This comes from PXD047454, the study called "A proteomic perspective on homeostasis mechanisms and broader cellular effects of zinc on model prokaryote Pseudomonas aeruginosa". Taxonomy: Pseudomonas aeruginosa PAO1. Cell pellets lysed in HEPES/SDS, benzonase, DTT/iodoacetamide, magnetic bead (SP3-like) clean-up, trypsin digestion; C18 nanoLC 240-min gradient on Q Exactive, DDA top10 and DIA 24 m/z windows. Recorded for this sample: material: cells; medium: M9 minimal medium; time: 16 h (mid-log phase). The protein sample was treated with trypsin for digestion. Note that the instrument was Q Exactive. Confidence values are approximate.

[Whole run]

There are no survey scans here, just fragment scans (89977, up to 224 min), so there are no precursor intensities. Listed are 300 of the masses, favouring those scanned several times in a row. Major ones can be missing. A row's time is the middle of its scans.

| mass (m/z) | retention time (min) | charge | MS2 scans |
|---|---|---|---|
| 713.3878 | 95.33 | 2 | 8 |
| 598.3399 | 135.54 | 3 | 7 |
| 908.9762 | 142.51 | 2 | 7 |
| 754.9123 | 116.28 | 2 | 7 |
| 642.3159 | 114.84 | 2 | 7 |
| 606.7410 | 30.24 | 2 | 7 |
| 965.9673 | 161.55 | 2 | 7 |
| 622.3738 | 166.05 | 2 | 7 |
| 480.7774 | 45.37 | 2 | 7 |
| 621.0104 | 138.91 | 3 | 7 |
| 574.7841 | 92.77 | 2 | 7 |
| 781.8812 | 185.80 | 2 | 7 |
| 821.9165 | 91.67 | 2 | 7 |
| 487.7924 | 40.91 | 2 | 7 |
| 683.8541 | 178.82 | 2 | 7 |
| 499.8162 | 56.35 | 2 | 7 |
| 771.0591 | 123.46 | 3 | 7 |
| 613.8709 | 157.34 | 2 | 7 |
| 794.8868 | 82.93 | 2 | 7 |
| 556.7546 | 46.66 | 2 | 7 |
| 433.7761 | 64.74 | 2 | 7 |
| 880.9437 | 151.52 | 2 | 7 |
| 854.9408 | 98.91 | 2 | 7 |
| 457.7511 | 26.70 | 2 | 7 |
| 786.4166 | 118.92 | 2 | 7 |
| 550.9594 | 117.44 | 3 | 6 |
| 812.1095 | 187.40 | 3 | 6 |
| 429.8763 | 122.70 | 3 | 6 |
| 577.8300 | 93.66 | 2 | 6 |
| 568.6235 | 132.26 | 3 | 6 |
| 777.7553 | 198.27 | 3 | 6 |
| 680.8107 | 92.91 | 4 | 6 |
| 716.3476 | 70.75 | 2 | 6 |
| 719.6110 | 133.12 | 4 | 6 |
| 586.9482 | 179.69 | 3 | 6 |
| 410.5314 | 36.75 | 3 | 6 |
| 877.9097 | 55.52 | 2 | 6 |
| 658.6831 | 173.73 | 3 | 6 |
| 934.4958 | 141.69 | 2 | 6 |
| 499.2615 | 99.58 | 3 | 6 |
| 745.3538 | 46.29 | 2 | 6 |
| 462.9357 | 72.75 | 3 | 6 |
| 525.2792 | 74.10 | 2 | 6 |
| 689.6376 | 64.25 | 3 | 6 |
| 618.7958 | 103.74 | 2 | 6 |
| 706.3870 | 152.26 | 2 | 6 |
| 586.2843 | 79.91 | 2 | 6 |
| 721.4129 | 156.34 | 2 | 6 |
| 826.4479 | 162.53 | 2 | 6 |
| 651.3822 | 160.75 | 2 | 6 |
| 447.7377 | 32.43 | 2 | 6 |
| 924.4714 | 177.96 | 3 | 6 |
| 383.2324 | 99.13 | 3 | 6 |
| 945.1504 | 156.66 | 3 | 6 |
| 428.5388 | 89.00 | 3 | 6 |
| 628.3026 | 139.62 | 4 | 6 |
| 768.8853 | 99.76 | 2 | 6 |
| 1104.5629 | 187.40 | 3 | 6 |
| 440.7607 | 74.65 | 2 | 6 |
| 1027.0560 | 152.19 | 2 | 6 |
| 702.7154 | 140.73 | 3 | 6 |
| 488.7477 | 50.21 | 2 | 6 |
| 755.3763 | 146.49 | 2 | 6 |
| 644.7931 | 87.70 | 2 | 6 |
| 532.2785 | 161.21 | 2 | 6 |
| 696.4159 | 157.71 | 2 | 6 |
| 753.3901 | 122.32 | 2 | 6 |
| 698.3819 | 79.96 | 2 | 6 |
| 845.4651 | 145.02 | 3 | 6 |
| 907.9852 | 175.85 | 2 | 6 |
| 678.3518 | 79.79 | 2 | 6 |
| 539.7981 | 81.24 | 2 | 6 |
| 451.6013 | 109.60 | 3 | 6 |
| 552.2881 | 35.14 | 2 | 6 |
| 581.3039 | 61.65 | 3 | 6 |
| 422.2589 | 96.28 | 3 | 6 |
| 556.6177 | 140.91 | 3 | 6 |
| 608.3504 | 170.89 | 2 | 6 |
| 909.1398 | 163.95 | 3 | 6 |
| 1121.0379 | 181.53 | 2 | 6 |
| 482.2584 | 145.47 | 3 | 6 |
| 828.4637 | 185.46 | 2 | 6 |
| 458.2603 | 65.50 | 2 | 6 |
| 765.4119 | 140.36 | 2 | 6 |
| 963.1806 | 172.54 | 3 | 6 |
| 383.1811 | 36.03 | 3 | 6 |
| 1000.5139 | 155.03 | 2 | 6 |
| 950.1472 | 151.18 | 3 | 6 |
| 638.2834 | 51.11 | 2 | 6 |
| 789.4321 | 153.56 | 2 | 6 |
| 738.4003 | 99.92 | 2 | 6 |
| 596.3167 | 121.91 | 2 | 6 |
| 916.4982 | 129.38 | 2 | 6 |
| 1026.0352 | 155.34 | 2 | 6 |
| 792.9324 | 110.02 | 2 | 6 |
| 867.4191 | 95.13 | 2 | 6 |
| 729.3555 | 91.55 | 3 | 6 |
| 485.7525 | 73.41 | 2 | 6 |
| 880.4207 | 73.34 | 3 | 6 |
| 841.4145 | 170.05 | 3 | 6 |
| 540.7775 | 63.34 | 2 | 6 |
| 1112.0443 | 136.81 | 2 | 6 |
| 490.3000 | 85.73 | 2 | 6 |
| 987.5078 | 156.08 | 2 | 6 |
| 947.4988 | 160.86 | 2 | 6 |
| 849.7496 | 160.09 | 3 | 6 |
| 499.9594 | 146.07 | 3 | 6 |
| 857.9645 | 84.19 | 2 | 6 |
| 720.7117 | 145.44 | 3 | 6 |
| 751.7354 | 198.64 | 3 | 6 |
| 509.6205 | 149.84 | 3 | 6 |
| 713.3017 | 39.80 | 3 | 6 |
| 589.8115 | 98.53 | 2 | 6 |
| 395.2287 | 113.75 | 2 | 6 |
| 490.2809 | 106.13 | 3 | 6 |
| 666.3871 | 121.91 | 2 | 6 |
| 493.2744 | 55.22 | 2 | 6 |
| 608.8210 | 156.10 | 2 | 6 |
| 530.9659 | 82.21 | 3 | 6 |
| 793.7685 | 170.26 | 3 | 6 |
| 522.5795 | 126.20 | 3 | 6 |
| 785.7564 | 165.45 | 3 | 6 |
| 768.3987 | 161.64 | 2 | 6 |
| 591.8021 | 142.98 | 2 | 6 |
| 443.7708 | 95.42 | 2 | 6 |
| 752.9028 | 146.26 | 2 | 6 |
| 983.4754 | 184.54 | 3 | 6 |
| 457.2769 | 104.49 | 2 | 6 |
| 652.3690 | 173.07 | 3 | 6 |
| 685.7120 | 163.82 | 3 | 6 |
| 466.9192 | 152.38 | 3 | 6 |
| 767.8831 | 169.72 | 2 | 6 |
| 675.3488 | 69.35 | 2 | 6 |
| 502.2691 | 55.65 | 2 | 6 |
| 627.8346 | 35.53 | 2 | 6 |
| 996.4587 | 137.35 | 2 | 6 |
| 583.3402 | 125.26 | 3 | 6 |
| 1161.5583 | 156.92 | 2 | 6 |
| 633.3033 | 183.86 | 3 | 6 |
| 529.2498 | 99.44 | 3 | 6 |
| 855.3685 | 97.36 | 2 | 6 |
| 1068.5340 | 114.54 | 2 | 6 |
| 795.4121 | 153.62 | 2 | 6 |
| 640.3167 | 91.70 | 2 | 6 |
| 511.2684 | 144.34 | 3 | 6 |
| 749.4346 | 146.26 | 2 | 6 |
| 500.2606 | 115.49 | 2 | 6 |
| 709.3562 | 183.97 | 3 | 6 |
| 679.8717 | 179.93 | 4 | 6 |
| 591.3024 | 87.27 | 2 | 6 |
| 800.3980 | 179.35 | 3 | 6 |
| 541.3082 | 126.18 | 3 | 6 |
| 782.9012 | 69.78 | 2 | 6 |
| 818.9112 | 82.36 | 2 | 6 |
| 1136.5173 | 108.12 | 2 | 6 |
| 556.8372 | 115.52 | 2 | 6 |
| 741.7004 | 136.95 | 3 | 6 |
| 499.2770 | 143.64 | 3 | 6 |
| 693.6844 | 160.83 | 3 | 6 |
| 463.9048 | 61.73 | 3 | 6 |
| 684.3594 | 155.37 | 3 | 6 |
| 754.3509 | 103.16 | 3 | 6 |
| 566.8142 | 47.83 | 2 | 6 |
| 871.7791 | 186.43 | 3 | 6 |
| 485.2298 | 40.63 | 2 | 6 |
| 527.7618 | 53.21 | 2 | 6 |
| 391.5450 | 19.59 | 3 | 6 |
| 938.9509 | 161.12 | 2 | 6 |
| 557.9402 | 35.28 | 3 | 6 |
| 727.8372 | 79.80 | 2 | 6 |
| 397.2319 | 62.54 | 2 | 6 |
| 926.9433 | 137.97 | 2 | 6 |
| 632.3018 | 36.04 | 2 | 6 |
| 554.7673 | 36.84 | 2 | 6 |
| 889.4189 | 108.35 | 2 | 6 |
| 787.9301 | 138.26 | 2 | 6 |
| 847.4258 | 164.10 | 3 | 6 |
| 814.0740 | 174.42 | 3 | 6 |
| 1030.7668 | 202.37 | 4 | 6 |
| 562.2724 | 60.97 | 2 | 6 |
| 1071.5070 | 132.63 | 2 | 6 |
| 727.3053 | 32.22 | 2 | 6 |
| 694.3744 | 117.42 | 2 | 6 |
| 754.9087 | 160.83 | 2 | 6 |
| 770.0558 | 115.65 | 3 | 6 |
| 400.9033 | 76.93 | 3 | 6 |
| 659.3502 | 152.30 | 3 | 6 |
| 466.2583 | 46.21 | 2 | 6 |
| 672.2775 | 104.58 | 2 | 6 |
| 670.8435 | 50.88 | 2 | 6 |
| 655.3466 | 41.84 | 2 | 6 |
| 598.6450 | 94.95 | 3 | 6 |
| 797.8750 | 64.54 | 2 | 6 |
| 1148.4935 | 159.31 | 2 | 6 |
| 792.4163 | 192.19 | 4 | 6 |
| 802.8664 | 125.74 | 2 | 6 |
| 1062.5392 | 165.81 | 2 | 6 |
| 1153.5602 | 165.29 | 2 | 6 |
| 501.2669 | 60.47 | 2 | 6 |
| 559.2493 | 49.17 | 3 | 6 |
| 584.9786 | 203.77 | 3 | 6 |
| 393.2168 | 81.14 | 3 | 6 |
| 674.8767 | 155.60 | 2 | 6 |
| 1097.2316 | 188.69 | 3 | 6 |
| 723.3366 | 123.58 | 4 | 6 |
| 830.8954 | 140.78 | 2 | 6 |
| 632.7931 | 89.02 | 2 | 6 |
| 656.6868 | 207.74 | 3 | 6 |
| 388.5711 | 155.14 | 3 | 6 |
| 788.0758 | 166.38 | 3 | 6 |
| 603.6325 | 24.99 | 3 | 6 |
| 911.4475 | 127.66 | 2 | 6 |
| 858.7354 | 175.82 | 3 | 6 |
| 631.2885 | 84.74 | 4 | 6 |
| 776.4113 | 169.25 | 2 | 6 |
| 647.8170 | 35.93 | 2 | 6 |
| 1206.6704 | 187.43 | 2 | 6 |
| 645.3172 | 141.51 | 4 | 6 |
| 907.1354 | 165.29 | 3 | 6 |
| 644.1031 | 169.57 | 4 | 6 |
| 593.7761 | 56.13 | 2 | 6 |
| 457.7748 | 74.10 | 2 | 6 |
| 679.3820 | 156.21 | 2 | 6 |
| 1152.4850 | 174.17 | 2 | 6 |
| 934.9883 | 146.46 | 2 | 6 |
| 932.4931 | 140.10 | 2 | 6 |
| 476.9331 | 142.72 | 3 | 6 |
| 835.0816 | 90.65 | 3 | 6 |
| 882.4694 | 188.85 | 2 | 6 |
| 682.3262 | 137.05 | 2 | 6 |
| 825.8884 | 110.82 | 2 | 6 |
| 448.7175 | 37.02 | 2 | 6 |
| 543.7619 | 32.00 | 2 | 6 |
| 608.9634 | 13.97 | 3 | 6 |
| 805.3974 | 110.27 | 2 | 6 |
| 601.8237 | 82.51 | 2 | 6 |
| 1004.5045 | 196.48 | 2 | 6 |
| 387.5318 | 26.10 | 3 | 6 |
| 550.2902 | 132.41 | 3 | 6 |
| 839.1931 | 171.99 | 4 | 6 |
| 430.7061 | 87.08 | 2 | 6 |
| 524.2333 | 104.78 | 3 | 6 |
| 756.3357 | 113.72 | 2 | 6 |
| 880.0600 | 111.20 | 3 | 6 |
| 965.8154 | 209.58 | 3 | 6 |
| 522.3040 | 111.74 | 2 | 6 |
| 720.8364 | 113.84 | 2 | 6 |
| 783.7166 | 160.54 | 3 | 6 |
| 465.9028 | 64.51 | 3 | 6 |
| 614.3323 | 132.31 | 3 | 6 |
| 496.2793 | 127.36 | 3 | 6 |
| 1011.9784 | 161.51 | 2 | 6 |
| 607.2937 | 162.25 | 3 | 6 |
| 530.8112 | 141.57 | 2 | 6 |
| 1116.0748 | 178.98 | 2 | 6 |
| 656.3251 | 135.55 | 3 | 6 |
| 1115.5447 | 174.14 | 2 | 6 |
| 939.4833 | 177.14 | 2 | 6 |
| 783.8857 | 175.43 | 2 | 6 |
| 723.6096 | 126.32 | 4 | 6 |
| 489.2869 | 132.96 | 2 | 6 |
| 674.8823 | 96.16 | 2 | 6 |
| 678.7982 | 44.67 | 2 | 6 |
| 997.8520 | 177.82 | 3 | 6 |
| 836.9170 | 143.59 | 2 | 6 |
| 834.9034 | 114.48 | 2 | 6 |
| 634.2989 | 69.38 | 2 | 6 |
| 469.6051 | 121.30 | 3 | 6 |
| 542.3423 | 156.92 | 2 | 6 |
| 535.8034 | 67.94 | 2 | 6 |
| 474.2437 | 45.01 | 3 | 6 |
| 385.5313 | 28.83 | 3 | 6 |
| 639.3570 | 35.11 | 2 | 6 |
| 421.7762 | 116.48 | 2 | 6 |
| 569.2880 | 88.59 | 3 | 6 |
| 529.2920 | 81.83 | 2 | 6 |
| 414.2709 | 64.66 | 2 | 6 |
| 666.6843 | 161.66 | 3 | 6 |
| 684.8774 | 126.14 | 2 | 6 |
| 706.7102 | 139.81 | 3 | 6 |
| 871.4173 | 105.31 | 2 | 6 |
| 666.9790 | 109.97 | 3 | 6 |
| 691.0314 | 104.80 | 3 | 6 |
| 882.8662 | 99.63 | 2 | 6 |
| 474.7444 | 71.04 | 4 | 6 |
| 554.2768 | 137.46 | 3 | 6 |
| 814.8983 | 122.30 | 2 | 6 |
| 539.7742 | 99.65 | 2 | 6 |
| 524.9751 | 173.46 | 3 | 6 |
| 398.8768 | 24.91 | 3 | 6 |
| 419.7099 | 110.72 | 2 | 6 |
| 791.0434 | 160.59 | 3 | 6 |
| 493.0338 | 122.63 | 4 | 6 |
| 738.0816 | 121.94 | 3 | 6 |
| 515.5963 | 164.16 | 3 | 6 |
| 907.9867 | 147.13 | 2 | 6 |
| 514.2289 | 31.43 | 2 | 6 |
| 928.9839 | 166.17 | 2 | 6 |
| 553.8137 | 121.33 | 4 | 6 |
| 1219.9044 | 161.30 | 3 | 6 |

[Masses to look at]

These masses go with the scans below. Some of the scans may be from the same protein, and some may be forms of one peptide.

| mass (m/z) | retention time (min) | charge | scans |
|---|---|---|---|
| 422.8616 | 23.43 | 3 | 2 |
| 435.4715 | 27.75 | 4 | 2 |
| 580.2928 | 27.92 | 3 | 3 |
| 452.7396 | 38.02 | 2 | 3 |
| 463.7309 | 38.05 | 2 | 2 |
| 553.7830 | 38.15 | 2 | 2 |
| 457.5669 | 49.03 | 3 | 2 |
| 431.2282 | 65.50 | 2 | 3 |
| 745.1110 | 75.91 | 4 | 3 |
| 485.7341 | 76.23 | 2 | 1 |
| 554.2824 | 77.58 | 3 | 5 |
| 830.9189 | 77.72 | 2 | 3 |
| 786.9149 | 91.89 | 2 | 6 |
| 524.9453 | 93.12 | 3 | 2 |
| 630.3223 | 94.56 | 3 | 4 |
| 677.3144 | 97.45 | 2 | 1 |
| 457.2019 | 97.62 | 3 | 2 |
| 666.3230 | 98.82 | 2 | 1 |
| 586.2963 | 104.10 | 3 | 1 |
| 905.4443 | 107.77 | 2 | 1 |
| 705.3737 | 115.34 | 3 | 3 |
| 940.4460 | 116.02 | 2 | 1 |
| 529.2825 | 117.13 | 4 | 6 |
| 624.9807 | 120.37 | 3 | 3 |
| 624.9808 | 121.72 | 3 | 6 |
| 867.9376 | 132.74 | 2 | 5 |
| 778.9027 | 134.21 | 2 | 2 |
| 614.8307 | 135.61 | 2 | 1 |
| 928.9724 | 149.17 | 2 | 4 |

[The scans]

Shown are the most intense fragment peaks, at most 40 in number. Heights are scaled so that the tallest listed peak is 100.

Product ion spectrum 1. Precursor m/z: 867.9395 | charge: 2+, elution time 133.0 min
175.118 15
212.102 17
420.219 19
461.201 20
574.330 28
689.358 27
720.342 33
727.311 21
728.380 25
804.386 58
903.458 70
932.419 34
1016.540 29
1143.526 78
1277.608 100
Sequence: VASSLC(cam)TIVDDGTLAGR
Confidence: 0.90
Source protein: Metalloprotease TldD (PA4474, Q9HVU7)
Assigned peaks: 175.118 -> y1 +R, 574.330 -> y6, 689.358 -> y7 +D, 804.386 -> y8 +D, 903.458 -> y9 +V, 1016.540 -> y10 +I, 1277.608 -> y12 +C(cam)T, 1143.526 -> b11-H2O

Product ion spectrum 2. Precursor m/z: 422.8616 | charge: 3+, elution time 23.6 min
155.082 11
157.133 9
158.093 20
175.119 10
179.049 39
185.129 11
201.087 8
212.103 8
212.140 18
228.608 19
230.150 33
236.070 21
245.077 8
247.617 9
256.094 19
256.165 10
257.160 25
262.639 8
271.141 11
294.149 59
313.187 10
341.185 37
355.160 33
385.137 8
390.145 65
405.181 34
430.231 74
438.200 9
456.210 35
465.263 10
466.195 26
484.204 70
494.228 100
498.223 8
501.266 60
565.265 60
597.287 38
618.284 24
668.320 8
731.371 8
Sequence: no reliable match

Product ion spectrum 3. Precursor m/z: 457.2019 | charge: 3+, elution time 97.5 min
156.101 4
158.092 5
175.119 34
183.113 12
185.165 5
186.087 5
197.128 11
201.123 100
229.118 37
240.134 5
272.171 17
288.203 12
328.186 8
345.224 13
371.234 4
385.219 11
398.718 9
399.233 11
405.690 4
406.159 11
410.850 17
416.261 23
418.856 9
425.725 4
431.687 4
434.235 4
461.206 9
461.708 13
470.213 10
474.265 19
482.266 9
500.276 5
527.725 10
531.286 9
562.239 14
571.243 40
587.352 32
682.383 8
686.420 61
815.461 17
Sequence: DLSDEQIDQLR + a calcium ion in place of two protons (+37.947 Da) (site open)
Confidence: 0.90
Source protein: Small ribosomal subunit protein uS13 (rpsM, Q9HWF7)
Assigned peaks: 175.119 -> y1 +R, 288.203 -> y2 +L, 416.261 -> y3 +Q, 531.286 -> y4 +D, 470.213 -> y7^2 +E(ca)QI, 527.725 -> y8^2 +D, 571.243 -> y9^2 +S, 418.856 -> y10^3 +L, 229.118 -> b2 +DL, 158.092 -> y1-NH3, 399.233 -> y3-NH3, 461.206 -> y7-H2O^2, 562.239 -> y9-H2O^2, 201.123 -> a2

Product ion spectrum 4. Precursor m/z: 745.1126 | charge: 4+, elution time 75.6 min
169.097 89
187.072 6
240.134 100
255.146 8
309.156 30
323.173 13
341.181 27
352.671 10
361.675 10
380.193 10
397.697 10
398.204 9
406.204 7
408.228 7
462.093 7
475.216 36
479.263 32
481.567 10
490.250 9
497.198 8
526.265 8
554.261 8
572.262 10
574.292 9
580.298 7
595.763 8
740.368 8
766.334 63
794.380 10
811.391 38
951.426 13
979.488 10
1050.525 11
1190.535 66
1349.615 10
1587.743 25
Sequence: unassigned

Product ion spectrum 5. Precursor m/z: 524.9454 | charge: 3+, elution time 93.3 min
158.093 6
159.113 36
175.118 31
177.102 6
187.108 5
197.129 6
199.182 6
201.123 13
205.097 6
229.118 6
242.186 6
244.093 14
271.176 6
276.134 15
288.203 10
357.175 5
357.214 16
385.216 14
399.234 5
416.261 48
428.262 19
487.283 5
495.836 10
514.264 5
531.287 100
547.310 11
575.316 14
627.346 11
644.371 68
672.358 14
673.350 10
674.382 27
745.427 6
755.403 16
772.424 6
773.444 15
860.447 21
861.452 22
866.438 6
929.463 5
Against scan 3, the neutral mass is about 203.23 Da heavier. Recurring here: scan 3's y1, y2, y3 and y4.
Sequence: IKDLSDEQIDQLR
Confidence: 0.99
Source protein: Small ribosomal subunit protein uS13 (rpsM, Q9HWF7)
Assigned peaks: 175.118 -> y1 +R, 288.203 -> y2 +L, 416.261 -> y3 +Q, 531.287 -> y4 +D, 644.371 -> y5 +I, 772.424 -> y6 +Q, 242.186 -> b2 +IK, 357.214 -> b3 +D, 672.358 -> b6 +LSD, 929.463 -> b8 +EQ, 158.093 -> y1-NH3, 271.176 -> y2-NH3, 399.234 -> y3-NH3, 514.264 -> y4-NH3, 627.346 -> y5-NH3, 755.403 -> y6-NH3, 201.123 -> int. LS, 229.118 -> int. DL, 244.093 -> int. DQ, 357.175 -> int. QID

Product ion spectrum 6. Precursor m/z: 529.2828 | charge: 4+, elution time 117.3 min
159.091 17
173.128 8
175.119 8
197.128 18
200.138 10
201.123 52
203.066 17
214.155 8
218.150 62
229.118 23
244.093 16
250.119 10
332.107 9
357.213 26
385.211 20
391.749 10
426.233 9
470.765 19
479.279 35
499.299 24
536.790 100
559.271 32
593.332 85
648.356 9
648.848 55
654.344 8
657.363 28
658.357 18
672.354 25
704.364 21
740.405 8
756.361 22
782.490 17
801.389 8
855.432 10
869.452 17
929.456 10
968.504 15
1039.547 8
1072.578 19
Compared with scan 5, this peptide measures about 541.29 Da heavier. The peaks in common include scan 5's b3, b6 and b8. Shifted by that mass: scan 5's y4 to 1072.578 (y9 here).
Sequence: IKDLSDEQIDQLRNEVAK
Confidence: 0.90
Source protein: Small ribosomal subunit protein uS13 (rpsM, Q9HWF7)
Assigned peaks: 218.150 -> y2 +AK, 479.279 -> y8^2, 1072.578 -> y9 +D, 536.790 -> y9^2, 593.332 -> y10^2 +I, 657.363 -> y11^2 +Q, 357.213 -> b3 +IKD, 672.354 -> b6 +LSD, 929.456 -> b8 +EQ, 200.138 -> y2-H2O, 201.123 -> y2-NH3, 470.765 -> y8-NH3^2, 648.356 -> y11-H2O^2, 648.848 -> y11-NH3^2, 654.344 -> b6-H2O, 203.066 -> int. SD, 229.118 -> int. DL, 244.093 -> int. DQ, 332.107 -> int. SDE

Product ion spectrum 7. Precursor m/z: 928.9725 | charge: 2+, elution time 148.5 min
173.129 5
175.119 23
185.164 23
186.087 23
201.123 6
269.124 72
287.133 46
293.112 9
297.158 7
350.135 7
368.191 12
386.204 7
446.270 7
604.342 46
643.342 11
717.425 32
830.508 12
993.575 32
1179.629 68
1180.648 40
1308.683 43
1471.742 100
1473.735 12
Sequence: none found

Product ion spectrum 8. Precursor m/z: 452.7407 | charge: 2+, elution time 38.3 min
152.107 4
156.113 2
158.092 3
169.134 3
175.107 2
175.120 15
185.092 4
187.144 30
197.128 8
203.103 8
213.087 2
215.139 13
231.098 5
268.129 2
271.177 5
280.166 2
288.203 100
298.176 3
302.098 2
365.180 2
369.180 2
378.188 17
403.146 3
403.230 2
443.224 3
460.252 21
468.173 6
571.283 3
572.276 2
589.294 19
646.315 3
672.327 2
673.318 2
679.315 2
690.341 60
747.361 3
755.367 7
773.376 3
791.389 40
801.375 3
Sequence: ITTEGDLR
Confidence: 0.99
Source protein: Small ribosomal subunit protein uS13 (rpsM, Q9HWF7)
Assigned peaks: 175.120 -> y1 +R, 288.203 -> y2 +L, 403.230 -> y3 +D, 460.252 -> y4 +G, 589.294 -> y5 +E, 690.341 -> y6 +T, 791.389 -> y7 +T, 215.139 -> b2 +IT, 158.092 -> y1-NH3, 271.177 -> y2-NH3, 443.224 -> y4-NH3, 571.283 -> y5-H2O, 672.327 -> y6-H2O, 673.318 -> y6-NH3, 773.376 -> y7-H2O, 197.128 -> b2-H2O, 298.176 -> b3-H2O, 187.144 -> a2, 175.107 -> int. TT-CO, 185.092 -> int. TT-H2O, 203.103 -> int. TT, 213.087 -> int. TE-H2O, 231.098 -> int. TE, 302.098 -> int. EGD, 403.146 -> int. TEGD

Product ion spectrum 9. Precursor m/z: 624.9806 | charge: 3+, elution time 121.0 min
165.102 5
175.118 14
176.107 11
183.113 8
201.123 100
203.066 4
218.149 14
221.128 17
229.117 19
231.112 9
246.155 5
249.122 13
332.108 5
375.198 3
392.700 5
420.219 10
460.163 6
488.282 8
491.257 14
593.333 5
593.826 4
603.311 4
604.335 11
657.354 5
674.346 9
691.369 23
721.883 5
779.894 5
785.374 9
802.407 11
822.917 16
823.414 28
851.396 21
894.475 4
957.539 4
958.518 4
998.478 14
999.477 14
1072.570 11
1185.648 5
Against scan 6, this peptide measures about 241.18 Da lighter. The peaks in common include scan 6's y2, y9, y10^2 and y11^2.
Sequence: DLSDEQIDQLRNEVAK
Confidence: 0.90
Source protein: Small ribosomal subunit protein uS13 (rpsM, Q9HWF7)
Assigned peaks: 218.149 -> y2 +AK, 957.539 -> y8, 1072.570 -> y9 +D, 1185.648 -> y10 +I, 593.333 -> y10^2, 657.354 -> y11^2 +Q, 721.883 -> y12^2 +E, 822.917 -> y14^2 +SD, 229.117 -> b2 +DL, 201.123 -> a2, 332.108 -> int. SDE, 460.163 -> int. SDEQ, 823.414 -> y14^2 M+1

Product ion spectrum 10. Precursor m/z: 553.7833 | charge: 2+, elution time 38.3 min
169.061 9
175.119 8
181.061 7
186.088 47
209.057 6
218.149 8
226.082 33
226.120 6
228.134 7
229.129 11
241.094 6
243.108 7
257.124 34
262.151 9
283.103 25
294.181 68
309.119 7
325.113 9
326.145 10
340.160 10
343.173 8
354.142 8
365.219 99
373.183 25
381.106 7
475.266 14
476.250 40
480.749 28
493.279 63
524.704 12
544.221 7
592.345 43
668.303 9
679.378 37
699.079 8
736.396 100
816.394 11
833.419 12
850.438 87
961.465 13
Sequence: AGQNGSVQAFK
Confidence: 0.99
Source protein: Metalloprotease TldD (PA4474, Q9HVU7)
Assigned peaks: 294.181 -> y2 +FK, 365.219 -> y3 +A, 493.279 -> y4 +Q, 592.345 -> y5 +V, 679.378 -> y6 +S, 736.396 -> y7 +G, 850.438 -> y8 +N, 257.124 -> b3 +AGQ, 475.266 -> y4-H2O, 476.250 -> y4-NH3, 833.419 -> y8-NH3, 961.465 -> y9-NH3, 480.749 -> y9-H2O^2, 354.142 -> b4-NH3, 229.129 -> a3, 186.088 -> int. GQ, 228.134 -> int. VQ, 243.108 -> int. QN

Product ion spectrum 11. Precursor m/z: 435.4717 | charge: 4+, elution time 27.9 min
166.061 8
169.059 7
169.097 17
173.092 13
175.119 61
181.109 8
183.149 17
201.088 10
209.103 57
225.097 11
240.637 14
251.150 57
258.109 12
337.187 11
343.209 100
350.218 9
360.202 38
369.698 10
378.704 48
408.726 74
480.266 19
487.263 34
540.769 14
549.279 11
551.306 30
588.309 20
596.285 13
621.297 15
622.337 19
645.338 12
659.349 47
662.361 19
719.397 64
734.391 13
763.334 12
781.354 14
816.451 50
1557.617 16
Sequence: AAEGEAAHSVPPAAHPAR
Confidence: 0.90
Source protein: Probable lipase (PA1615, Q9I3A7)
Assigned peaks: 175.119 -> y1 +R, 343.209 -> y3 +PA, 480.266 -> y4 +H, 240.637 -> y4^2, 551.306 -> y5 +A, 622.337 -> y6 +A, 719.397 -> y7 +P, 360.202 -> y7^2, 816.451 -> y8 +P, 408.726 -> y8^2, 734.391 -> y15^2, 621.297 -> b14-H2O^2, 169.097 -> int. PA, 173.092 -> int. AE-CO, 181.109 -> int. AH-CO, 201.088 -> int. AE, 209.103 -> int. AH, 225.097 -> int. HS, 258.109 -> int. AEG, 337.187 -> int. PPAA

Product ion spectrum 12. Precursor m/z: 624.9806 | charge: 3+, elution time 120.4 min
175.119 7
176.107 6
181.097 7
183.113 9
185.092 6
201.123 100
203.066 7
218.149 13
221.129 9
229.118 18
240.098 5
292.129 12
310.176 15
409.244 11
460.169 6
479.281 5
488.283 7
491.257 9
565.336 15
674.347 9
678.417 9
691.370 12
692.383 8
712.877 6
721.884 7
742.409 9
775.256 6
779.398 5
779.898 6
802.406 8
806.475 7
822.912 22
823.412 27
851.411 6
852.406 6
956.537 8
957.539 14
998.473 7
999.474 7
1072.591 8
The same precursor as scan 9. Shared peaks include scan 9's b2, y2, y8, y9, y12^2 and y14^2.
Sequence: DLSDEQIDQLRNEVAK
Confidence: 0.90
Source protein: Small ribosomal subunit protein uS13 (rpsM, Q9HWF7)
Assigned peaks: 218.149 -> y2 +AK, 957.539 -> y8, 479.281 -> y8^2, 1072.591 -> y9 +D, 721.884 -> y12^2 +EQI, 779.398 -> y13^2 +D, 822.912 -> y14^2 +S, 229.118 -> b2 +DL, 712.877 -> y12-H2O^2, 201.123 -> a2, 203.066 -> int. SD, 460.169 -> int. SDEQ, 779.898 -> y13^2 M+1, 823.412 -> y14^2 M+1

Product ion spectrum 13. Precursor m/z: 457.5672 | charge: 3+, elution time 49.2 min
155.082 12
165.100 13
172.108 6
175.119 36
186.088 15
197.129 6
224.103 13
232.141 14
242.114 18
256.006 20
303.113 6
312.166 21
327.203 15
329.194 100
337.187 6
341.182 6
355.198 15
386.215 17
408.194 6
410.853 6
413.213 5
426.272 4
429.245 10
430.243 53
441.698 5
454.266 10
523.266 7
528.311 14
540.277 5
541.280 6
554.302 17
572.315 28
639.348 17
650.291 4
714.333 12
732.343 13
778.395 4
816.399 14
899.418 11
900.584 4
Sequence: unknown

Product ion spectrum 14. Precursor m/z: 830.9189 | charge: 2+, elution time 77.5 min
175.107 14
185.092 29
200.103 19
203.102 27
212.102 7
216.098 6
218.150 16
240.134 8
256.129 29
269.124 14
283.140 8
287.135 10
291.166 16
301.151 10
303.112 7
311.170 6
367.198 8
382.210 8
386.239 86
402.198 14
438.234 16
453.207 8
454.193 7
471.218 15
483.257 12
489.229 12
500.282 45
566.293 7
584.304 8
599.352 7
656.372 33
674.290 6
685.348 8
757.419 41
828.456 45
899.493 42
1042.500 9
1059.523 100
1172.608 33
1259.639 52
Sequence: TTAQSIC(cam)AATGVNPAAK
Confidence: 0.99
Source protein: Small ribosomal subunit protein uS13 (rpsM, Q9HWF7)
Assigned peaks: 218.150 -> y2 +AK, 386.239 -> y4 +PA, 500.282 -> y5 +N, 599.352 -> y6 +V, 656.372 -> y7 +G, 757.419 -> y8 +T, 828.456 -> y9 +A, 899.493 -> y10 +A, 1059.523 -> y11 +C(cam), 1172.608 -> y12 +I, 1259.639 -> y13 +S, 203.102 -> b2 +TT, 402.198 -> b4 +AQ, 489.229 -> b5 +S, 483.257 -> y5-NH3, 1042.500 -> y11-NH3, 685.348 -> y14-H2O^2, 185.092 -> b2-H2O, 256.129 -> b3-H2O, 471.218 -> b5-H2O, 584.304 -> b6-H2O, 175.107 -> a2, 200.103 -> int. AQ, 212.102 -> int. NP, 216.098 -> int. QS, 240.134 -> int. PAA, 269.124 -> int. AQS-H2O, 283.140 -> int. NPA, 287.135 -> int. AQS, 301.151 -> int. TAQ, 303.112 -> int. C(cam)AA, 311.170 -> int. VNP, 382.210 -> int. VNPA

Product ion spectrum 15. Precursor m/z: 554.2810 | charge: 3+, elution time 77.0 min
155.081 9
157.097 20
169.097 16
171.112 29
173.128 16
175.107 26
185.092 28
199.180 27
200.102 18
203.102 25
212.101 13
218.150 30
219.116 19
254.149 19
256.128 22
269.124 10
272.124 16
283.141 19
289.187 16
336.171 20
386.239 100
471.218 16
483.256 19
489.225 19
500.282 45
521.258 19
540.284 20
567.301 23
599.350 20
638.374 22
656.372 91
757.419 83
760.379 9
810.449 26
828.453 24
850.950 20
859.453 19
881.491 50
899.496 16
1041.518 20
Same neutral mass as scan 14, at another charge and at about the same time. Recurring here: scan 14's y2, y4, y5, y6, y7, y8, y9 and y10.
Sequence: TTAQSIC(cam)AATGVNPAAK
Confidence: 0.99
Source protein: Small ribosomal subunit protein uS13 (rpsM, Q9HWF7)
Assigned peaks: 218.150 -> y2 +AK, 289.187 -> y3 +A, 386.239 -> y4 +P, 500.282 -> y5 +N, 599.350 -> y6 +V, 656.372 -> y7 +G, 757.419 -> y8 +T, 828.453 -> y9 +A, 899.496 -> y10 +A, 203.102 -> b2 +TT, 489.225 -> b5 +AQS, 483.256 -> y5-NH3, 810.449 -> y9-H2O, 1041.518 -> y11-H2O, 521.258 -> y11-H2O^2, 185.092 -> b2-H2O, 256.128 -> b3-H2O, 471.218 -> b5-H2O, 175.107 -> a2, 157.097 -> int. GV, 169.097 -> int. PA, 200.102 -> int. AQ, 212.101 -> int. NP, 283.141 -> int. NPA

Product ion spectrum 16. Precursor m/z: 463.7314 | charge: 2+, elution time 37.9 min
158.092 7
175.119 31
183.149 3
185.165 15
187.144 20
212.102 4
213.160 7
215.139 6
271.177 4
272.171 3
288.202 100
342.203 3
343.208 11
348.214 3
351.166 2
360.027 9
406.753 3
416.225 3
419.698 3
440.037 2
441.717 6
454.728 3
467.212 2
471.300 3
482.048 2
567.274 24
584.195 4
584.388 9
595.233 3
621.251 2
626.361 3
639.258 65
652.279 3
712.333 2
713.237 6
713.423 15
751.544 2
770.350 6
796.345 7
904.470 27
Compared with scan 8, the neutral mass is about 21.98 Da heavier. The peaks in common include that scan's b2, y1 and y2.
Sequence: ITTEGDLR with a sodium ion in place of a proton (+21.982 Da) (unlocalised)
Confidence: 0.90
Source protein: Small ribosomal subunit protein uS13 (rpsM, Q9HWF7)
Assigned peaks: 175.119 -> y1 +R, 288.202 -> y2 +L, 215.139 -> b2 +IT, 467.212 -> b4 +TE(na), 639.258 -> b6 +GD, 158.092 -> y1-NH3, 271.177 -> y2-NH3, 796.345 -> y7-NH3, 621.251 -> b6-H2O, 187.144 -> a2, 454.728 -> p-H2O^2

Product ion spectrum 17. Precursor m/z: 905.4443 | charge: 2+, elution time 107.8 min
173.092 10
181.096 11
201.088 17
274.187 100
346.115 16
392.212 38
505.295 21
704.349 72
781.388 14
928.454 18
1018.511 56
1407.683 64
Sequence: GIYC(cam)ANLGGGQVDITSGK
Confidence: 0.60
Source protein: Metalloprotease TldD (PA4474, Q9HVU7), if the peptide is right
Assigned peaks: 392.212 -> y4, 505.295 -> y5 +I, 1018.511 -> y11, 346.115 -> int. C(cam)AN

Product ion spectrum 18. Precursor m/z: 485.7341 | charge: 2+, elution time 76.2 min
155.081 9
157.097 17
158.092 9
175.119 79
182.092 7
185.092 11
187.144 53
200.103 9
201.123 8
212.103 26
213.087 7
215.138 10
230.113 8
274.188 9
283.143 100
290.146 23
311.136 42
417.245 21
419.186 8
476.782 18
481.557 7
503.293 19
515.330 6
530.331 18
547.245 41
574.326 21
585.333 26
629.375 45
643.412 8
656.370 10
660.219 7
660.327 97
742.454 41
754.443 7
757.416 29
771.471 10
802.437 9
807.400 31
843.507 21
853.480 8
Sequence: YFLQEDR
Confidence: 0.99
Source protein: Metalloprotease TldD (PA4474, Q9HVU7)
Assigned peaks: 175.119 -> y1 +R, 290.146 -> y2 +D, 419.186 -> y3 +E, 547.245 -> y4 +Q, 660.327 -> y5 +L, 807.400 -> y6 +F, 311.136 -> b2 +YF, 158.092 -> y1-NH3, 283.143 -> a2

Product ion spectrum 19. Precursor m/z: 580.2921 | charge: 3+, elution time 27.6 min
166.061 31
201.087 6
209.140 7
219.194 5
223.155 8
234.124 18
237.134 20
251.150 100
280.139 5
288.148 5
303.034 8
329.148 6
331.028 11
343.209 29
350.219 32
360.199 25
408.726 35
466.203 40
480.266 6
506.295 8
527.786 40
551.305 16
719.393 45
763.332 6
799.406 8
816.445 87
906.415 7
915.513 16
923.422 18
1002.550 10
Same neutral mass as scan 11, in a different charge state and at about the same time. The peaks in common include that scan's y3, y4, y5, y7, y7^2, y8 and y8^2.
Sequence: AAEGEAAHSVPPAAHPAR
Confidence: 0.90
Source protein: Probable lipase (PA1615, Q9I3A7)
Assigned peaks: 343.209 -> y3 +PAR, 480.266 -> y4 +H, 551.305 -> y5 +A, 719.393 -> y7 +PA, 360.199 -> y7^2, 816.445 -> y8 +P, 408.726 -> y8^2, 915.513 -> y9 +V, 1002.550 -> y10 +S, 329.148 -> b4, 923.422 -> b10, 201.087 -> int. AE, 280.139 -> int. AAH

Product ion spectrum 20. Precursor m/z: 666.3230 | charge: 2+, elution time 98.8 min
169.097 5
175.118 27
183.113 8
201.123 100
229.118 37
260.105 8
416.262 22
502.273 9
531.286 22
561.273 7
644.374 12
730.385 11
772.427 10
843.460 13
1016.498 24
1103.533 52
Against scan 3, this peptide measures about 37.95 Da lighter. Recurring here: scan 3's b2, y1, y3 and y4.
Sequence: DLSDEQIDQLR
Confidence: 0.99
Source protein: Small ribosomal subunit protein uS13 (rpsM, Q9HWF7)
Assigned peaks: 175.118 -> y1 +R, 416.262 -> y3 +QL, 531.286 -> y4 +D, 644.374 -> y5 +I, 772.427 -> y6 +Q, 1016.498 -> y8 +DE, 1103.533 -> y9 +S, 229.118 -> b2 +DL, 201.123 -> a2

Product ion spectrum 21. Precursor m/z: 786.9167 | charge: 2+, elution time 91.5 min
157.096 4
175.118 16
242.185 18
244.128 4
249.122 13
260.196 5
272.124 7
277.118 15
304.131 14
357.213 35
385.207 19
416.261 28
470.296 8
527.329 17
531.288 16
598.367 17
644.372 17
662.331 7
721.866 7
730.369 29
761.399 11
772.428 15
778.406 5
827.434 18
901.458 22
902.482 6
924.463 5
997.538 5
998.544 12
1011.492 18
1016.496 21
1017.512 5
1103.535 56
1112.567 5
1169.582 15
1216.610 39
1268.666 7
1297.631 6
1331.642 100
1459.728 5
Same neutral mass as scan 5, in a different charge state, but 2 min earlier. The peaks in common include scan 5's b2, b3, y1, y3, y4, y5 and y6.
Sequence: IKDLSDEQIDQLR
Confidence: 0.99
Source protein: Small ribosomal subunit protein uS13 (rpsM, Q9HWF7)
Assigned peaks: 175.118 -> y1 +R, 416.261 -> y3 +QL, 531.288 -> y4 +D, 644.372 -> y5 +I, 772.428 -> y6 +Q, 901.458 -> y7 +E, 1016.496 -> y8 +D, 1103.535 -> y9 +S, 1216.610 -> y10 +L, 1331.642 -> y11 +D, 1459.728 -> y12 +K, 730.369 -> y12^2, 242.185 -> b2 +IK, 357.213 -> b3 +D, 470.296 -> b4 +L, 721.866 -> y12-NH3^2, 778.406 -> p-NH3^2, 244.128 -> int. KD
Looks chimeric with: FEGTQSYVATDDLK, 2+, precursor 787.37. Ions: 260.196 -> y2, 277.118 -> b2, 662.331 -> y6, 761.399 -> y7, 924.463 -> y8, 1011.492 -> y9

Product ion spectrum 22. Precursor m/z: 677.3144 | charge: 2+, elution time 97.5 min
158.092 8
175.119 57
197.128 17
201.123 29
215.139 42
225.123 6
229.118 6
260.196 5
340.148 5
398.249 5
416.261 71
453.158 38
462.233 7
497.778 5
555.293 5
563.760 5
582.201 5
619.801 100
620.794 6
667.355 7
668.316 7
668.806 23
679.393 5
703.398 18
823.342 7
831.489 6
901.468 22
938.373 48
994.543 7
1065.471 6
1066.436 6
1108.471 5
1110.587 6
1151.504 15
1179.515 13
Compared with scan 20, the neutral mass is about 21.98 Da heavier. Shared peaks include that scan's b2, y1 and y3.
Sequence: DLSDEQIDQLR + a sodium ion in place of a proton (+21.982 Da) (site open)
Confidence: 0.90
Source protein: Small ribosomal subunit protein uS13 (rpsM, Q9HWF7)
Assigned peaks: 175.119 -> y1 +R, 416.261 -> y3 +QL, 901.468 -> y7, 619.801 -> y10^2 +LSD(na), 229.118 -> b2 +DL, 453.158 -> b4 +SD(na), 582.201 -> b5 +E, 823.342 -> b7 +QI, 938.373 -> b8 +D, 1066.436 -> b9 +Q, 1179.515 -> b10 +L, 158.092 -> y1-NH3, 398.249 -> y3-H2O, 201.123 -> a2, 668.316 -> p-H2O^2, 668.806 -> p-NH3^2

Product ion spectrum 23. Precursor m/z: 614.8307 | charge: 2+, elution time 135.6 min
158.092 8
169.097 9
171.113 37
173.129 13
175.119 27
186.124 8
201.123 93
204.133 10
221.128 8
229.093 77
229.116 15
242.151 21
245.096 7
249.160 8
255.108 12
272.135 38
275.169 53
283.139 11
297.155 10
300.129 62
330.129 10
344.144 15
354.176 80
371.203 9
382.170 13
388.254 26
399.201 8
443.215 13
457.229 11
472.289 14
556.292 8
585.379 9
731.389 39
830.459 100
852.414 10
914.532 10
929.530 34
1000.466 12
Sequence: GGNAVVDDLLAGK
Confidence: 0.99
Source protein: C4-dicarboxylate ABC transporter substrate-binding protein (PA3848, Q9HXF8)
Assigned peaks: 204.133 -> y2 +GK, 275.169 -> y3 +A, 388.254 -> y4 +L, 731.389 -> y7 +DDL, 830.459 -> y8 +V, 929.530 -> y9 +V, 229.093 -> b3 +GGN, 300.129 -> b4 +A, 399.201 -> b5 +V, 186.124 -> y2-H2O, 382.170 -> b5-NH3, 272.135 -> a4, 371.203 -> a5, 171.113 -> int. AV, 201.123 -> int. DL-CO, 229.116 -> int. DL, 242.151 -> int. LAG, 330.129 -> int. VDD, 344.144 -> int. DDL, 443.215 -> int. VDDL, 457.229 -> int. DDLL

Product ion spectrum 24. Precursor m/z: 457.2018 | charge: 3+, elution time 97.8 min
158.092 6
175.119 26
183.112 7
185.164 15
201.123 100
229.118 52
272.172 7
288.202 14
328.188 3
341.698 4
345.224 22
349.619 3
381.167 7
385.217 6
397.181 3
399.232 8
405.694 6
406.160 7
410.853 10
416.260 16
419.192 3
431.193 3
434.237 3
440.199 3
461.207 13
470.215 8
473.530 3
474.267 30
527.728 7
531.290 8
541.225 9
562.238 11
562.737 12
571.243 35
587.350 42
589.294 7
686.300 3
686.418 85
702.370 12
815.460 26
Same precursor as scan 3 and at about the same time. Recurring here: that scan's b2, y1, y2, y3, y4, y7^2, y8^2 and y9^2.
Sequence: DLSDEQIDQLR, carrying a calcium ion in place of two protons (+37.947 Da) at an undetermined site
Confidence: 0.90
Source protein: Small ribosomal subunit protein uS13 (rpsM, Q9HWF7)
Assigned peaks: 175.119 -> y1 +R, 288.202 -> y2 +L, 416.260 -> y3 +Q, 531.290 -> y4 +D, 470.215 -> y7^2 +E(ca)QI, 527.728 -> y8^2 +D, 571.243 -> y9^2 +S, 381.167 -> y9^3, 229.118 -> b2 +DL, 158.092 -> y1-NH3, 399.232 -> y3-NH3, 461.207 -> y7-H2O^2, 562.238 -> y9-H2O^2, 562.737 -> y9-NH3^2, 201.123 -> a2

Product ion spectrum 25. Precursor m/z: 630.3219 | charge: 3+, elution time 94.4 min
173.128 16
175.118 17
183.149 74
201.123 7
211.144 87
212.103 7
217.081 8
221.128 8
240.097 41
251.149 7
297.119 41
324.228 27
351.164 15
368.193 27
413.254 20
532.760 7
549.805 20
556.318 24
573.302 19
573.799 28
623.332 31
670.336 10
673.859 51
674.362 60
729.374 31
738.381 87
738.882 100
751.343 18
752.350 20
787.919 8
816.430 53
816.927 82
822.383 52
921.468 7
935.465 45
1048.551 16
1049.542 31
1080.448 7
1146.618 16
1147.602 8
Sequence: EQGVETFSGEIRPGQVR
Confidence: 0.99
Source protein: Uncharacterized protein (PA1530, Q9I3I3)
Assigned peaks: 175.118 -> y1 +R, 556.318 -> y5, 413.254 -> y7^2 +IR, 549.805 -> y10^2 +SGE, 623.332 -> y11^2 +F, 673.859 -> y12^2 +T, 738.381 -> y13^2 +E, 787.919 -> y14^2 +V, 816.430 -> y15^2 +G, 729.374 -> y13-H2O^2, 240.097 -> b2-H2O, 297.119 -> b3-H2O, 674.362 -> y12^2 M+1, 738.882 -> y13^2 M+1, 816.927 -> y15^2 M+1
Looks chimeric with: IPLIASDTDSVK, 2+, precursor 629.85. Ions: 211.144 -> b2, 324.228 -> b3, 751.343 -> y7, 822.383 -> y8, 935.465 -> y9, 1048.551 -> y10

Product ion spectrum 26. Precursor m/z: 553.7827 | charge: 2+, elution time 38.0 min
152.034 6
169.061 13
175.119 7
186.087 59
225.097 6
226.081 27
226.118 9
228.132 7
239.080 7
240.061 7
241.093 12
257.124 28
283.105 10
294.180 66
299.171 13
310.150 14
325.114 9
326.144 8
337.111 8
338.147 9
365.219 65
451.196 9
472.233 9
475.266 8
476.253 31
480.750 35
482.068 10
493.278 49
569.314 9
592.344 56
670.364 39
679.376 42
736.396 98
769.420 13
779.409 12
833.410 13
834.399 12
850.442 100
The same precursor as scan 10 and at about the same time. Shared peaks include that scan's b3, y2, y3, y4, y5, y6, y7 and y8.
Sequence: AGQNGSVQAFK
Confidence: 0.99
Source protein: Metalloprotease TldD (PA4474, Q9HVU7)
Assigned peaks: 294.180 -> y2 +FK, 365.219 -> y3 +A, 493.278 -> y4 +Q, 592.344 -> y5 +V, 679.376 -> y6 +S, 736.396 -> y7 +G, 850.442 -> y8 +N, 257.124 -> b3 +AGQ, 475.266 -> y4-H2O, 476.253 -> y4-NH3, 833.410 -> y8-NH3, 480.750 -> y9-H2O^2, 186.087 -> int. GQ, 228.132 -> int. VQ, 299.171 -> int. VQA

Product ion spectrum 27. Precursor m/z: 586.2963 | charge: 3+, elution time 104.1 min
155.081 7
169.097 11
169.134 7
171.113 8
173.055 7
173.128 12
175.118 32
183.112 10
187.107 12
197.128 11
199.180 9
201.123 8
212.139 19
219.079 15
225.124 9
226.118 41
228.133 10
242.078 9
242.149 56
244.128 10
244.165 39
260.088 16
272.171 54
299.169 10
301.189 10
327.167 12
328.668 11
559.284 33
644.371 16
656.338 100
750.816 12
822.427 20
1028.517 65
Sequence: DGSLLDKPGAFPSAEPR
Confidence: 0.90
Source protein: C4-dicarboxylate ABC transporter substrate-binding protein (PA3848, Q9HXF8)
Assigned peaks: 175.118 -> y1 +R, 272.171 -> y2 +P, 559.284 -> y5 +SAE, 656.338 -> y6 +P, 328.668 -> y6^2, 1028.517 -> y10, 173.055 -> b2 +DG, 260.088 -> b3 +S, 242.078 -> b3-H2O, 155.081 -> int. PG, 173.128 -> int. SL-CO, 183.112 -> int. SL-H2O, 201.123 -> int. SL, 226.118 -> int. PGA, 244.128 -> int. DK

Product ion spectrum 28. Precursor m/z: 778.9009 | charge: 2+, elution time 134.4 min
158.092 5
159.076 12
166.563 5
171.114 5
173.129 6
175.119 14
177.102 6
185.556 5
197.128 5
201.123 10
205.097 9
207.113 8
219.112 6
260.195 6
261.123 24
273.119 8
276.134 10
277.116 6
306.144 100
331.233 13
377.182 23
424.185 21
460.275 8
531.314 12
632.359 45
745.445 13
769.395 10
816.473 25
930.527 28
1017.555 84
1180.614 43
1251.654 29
Sequence: TGFAYSNAITAEALK
Confidence: 0.99
Source protein: Metalloprotease TldD (PA4474, Q9HVU7)
Assigned peaks: 260.195 -> y2 +LK, 331.233 -> y3 +A, 460.275 -> y4 +E, 531.314 -> y5 +A, 632.359 -> y6 +T, 745.445 -> y7 +I, 816.473 -> y8 +A, 930.527 -> y9 +N, 1017.555 -> y10 +S, 1180.614 -> y11 +Y, 1251.654 -> y12 +A, 159.076 -> b2 +TG, 306.144 -> b3 +F, 377.182 -> b4 +A, 177.102 -> int. GF-CO, 205.097 -> int. GF, 219.112 -> int. FA, 273.119 -> int. SNA, 276.134 -> int. GFA

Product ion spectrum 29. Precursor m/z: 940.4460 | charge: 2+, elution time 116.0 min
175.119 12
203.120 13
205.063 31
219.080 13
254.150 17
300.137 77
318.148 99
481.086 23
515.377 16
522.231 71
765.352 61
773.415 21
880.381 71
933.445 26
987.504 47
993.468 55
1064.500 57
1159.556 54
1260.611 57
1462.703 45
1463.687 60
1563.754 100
Sequence: VSMVGNDLALDSGVGTC(cam)GK
Confidence: 0.90
Source protein: Metalloprotease TldD (PA4474, Q9HVU7)
Assigned peaks: 522.231 -> y5, 765.352 -> y8 +SGV, 880.381 -> y9 +D, 993.468 -> y10 +L, 1064.500 -> y11 +A, 1463.687 -> y15, 318.148 -> b3 +VSM, 1159.556 -> y12-H2O, 300.137 -> b3-H2O, 219.080 -> int. SM

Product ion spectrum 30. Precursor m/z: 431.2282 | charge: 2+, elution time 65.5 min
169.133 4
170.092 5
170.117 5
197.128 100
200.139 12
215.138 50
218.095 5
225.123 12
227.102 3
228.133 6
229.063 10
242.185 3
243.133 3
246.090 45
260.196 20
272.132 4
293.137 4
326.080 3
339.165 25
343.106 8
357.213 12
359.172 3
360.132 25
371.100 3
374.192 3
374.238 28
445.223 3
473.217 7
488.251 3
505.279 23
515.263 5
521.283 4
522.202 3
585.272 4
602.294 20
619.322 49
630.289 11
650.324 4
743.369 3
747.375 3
Sequence: EINMNIK
Confidence: 0.98
Source protein: Small ribosomal subunit protein uS13 (rpsM, Q9HWF7)
Assigned peaks: 260.196 -> y2 +IK, 374.238 -> y3 +N, 505.279 -> y4 +M, 619.322 -> y5 +N, 243.133 -> b2 +EI, 242.185 -> y2-H2O, 357.213 -> y3-NH3, 488.251 -> y4-NH3, 602.294 -> y5-NH3, 225.123 -> b2-H2O, 339.165 -> b3-H2O, 215.138 -> a2, 200.139 -> int. IN-CO, 218.095 -> int. NM-CO, 228.133 -> int. IN, 246.090 -> int. NM, 359.172 -> int. INM, 360.132 -> int. NMN, 473.217 -> int. INMN

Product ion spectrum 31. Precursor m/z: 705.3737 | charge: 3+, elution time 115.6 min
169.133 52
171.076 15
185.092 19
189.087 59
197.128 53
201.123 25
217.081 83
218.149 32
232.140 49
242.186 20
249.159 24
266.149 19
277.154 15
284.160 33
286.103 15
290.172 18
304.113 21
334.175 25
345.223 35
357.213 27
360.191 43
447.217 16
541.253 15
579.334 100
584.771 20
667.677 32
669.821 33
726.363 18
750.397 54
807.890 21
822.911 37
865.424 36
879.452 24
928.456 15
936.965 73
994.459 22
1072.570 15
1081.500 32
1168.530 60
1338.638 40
The same neutral mass as scan 6, at another charge, but 2 min earlier. Shared peaks include that scan's b3, y2 and y9.
Sequence: IKDLSDEQIDQLRNEVAK
Confidence: 0.90
Source protein: Small ribosomal subunit protein uS13 (rpsM, Q9HWF7)
Assigned peaks: 218.149 -> y2 +AK, 1072.570 -> y9, 822.911 -> y14^2, 879.452 -> y15^2 +L, 936.965 -> y16^2 +D, 667.677 -> y17^3 +K, 242.186 -> b2 +IK, 357.213 -> b3 +D, 201.123 -> y2-NH3, 928.456 -> y16-NH3^2
Looks chimeric with: SESPVYLGLSSEDGNPHLGR, 3+, precursor 705.34. Ions: 217.081 -> b2, 232.140 -> y2, 304.113 -> b3, 345.223 -> y3, 579.334 -> y5, 750.397 -> y7, 865.424 -> y8, 1081.500 -> y10, 1168.530 -> y11, 1338.638 -> y13

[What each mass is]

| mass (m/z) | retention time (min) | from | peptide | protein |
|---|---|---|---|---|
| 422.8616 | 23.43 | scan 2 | not assigned | - |
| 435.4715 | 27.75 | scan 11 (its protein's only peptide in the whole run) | AAEGEAAHSVPPAAHPAR | Probable lipase (Q9I3A7) (rests on one peptide) |
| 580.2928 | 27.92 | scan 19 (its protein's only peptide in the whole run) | AAEGEAAHSVPPAAHPAR | Probable lipase (Q9I3A7) (rests on one peptide) |
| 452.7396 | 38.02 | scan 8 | ITTEGDLR | rpsM |
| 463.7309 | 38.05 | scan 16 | ITTEGDLR with a sodium ion in place of a proton (+21.982 Da) (unlocalised) | rpsM |
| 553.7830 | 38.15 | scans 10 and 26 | AGQNGSVQAFK | Metalloprotease TldD (Q9HVU7) |
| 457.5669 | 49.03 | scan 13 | not assigned | - |
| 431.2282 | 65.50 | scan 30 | EINMNIK | rpsM |
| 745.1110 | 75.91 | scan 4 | not assigned | - |
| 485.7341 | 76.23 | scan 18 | YFLQEDR | Metalloprotease TldD (Q9HVU7) |
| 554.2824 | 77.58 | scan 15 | TTAQSIC(cam)AATGVNPAAK | rpsM |
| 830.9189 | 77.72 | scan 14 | TTAQSIC(cam)AATGVNPAAK | rpsM |
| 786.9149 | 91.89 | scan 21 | IKDLSDEQIDQLR | rpsM |
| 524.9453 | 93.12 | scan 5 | IKDLSDEQIDQLR | rpsM |
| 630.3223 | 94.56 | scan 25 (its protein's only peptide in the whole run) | EQGVETFSGEIRPGQVR | Uncharacterized protein (Q9I3I3) (rests on one peptide) |
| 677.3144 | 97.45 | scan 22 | DLSDEQIDQLR, carrying a sodium ion in place of a proton (+21.982 Da) at an undetermined site | rpsM |
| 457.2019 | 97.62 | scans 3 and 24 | DLSDEQIDQLR + a calcium ion in place of two protons (+37.947 Da) (site open) | rpsM |
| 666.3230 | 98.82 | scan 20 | DLSDEQIDQLR | rpsM |
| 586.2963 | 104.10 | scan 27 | DGSLLDKPGAFPSAEPR | C4-dicarboxylate ABC transporter substrate-binding protein (Q9HXF8) |
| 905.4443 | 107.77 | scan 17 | GIYC(cam)ANLGGGQVDITSGK (uncertain) | Metalloprotease TldD (Q9HVU7), if the peptide is right |
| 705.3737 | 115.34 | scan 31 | IKDLSDEQIDQLRNEVAK | rpsM |
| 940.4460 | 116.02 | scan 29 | VSMVGNDLALDSGVGTC(cam)GK | Metalloprotease TldD (Q9HVU7) |
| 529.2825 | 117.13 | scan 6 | IKDLSDEQIDQLRNEVAK | rpsM |
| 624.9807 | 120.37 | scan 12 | DLSDEQIDQLRNEVAK | rpsM |
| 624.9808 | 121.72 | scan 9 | DLSDEQIDQLRNEVAK | rpsM |
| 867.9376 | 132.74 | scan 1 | VASSLC(cam)TIVDDGTLAGR | Metalloprotease TldD (Q9HVU7) |
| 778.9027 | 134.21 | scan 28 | TGFAYSNAITAEALK | Metalloprotease TldD (Q9HVU7) |
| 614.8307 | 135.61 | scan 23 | GGNAVVDDLLAGK | C4-dicarboxylate ABC transporter substrate-binding protein (Q9HXF8) |
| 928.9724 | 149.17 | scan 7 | not assigned | - |

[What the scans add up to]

- Scans 1, 10, 18, 26, 28 and 29: 5 peptides of Metalloprotease TldD (PA4474, Q9HVU7). These scans cover residues 78-92, 104-114, 214-220, 287-303 and 436-454 of its 480 residues. Scan 17 may belong here too.
- Scans 3, 5, 6, 8, 9, 12, 14, 15, 16, 20, 21, 22, 24, 30 and 31: 7 peptides of Small ribosomal subunit protein uS13 (rpsM, Q9HWF7). These scans cover residues 28-70 and 72-78 of its 118 residues.
- Scans 23 and 27: 2 peptides of C4-dicarboxylate ABC transporter substrate-binding protein (PA3848, Q9HXF8). These scans cover residues 182-194 and 290-306 of its 451 residues.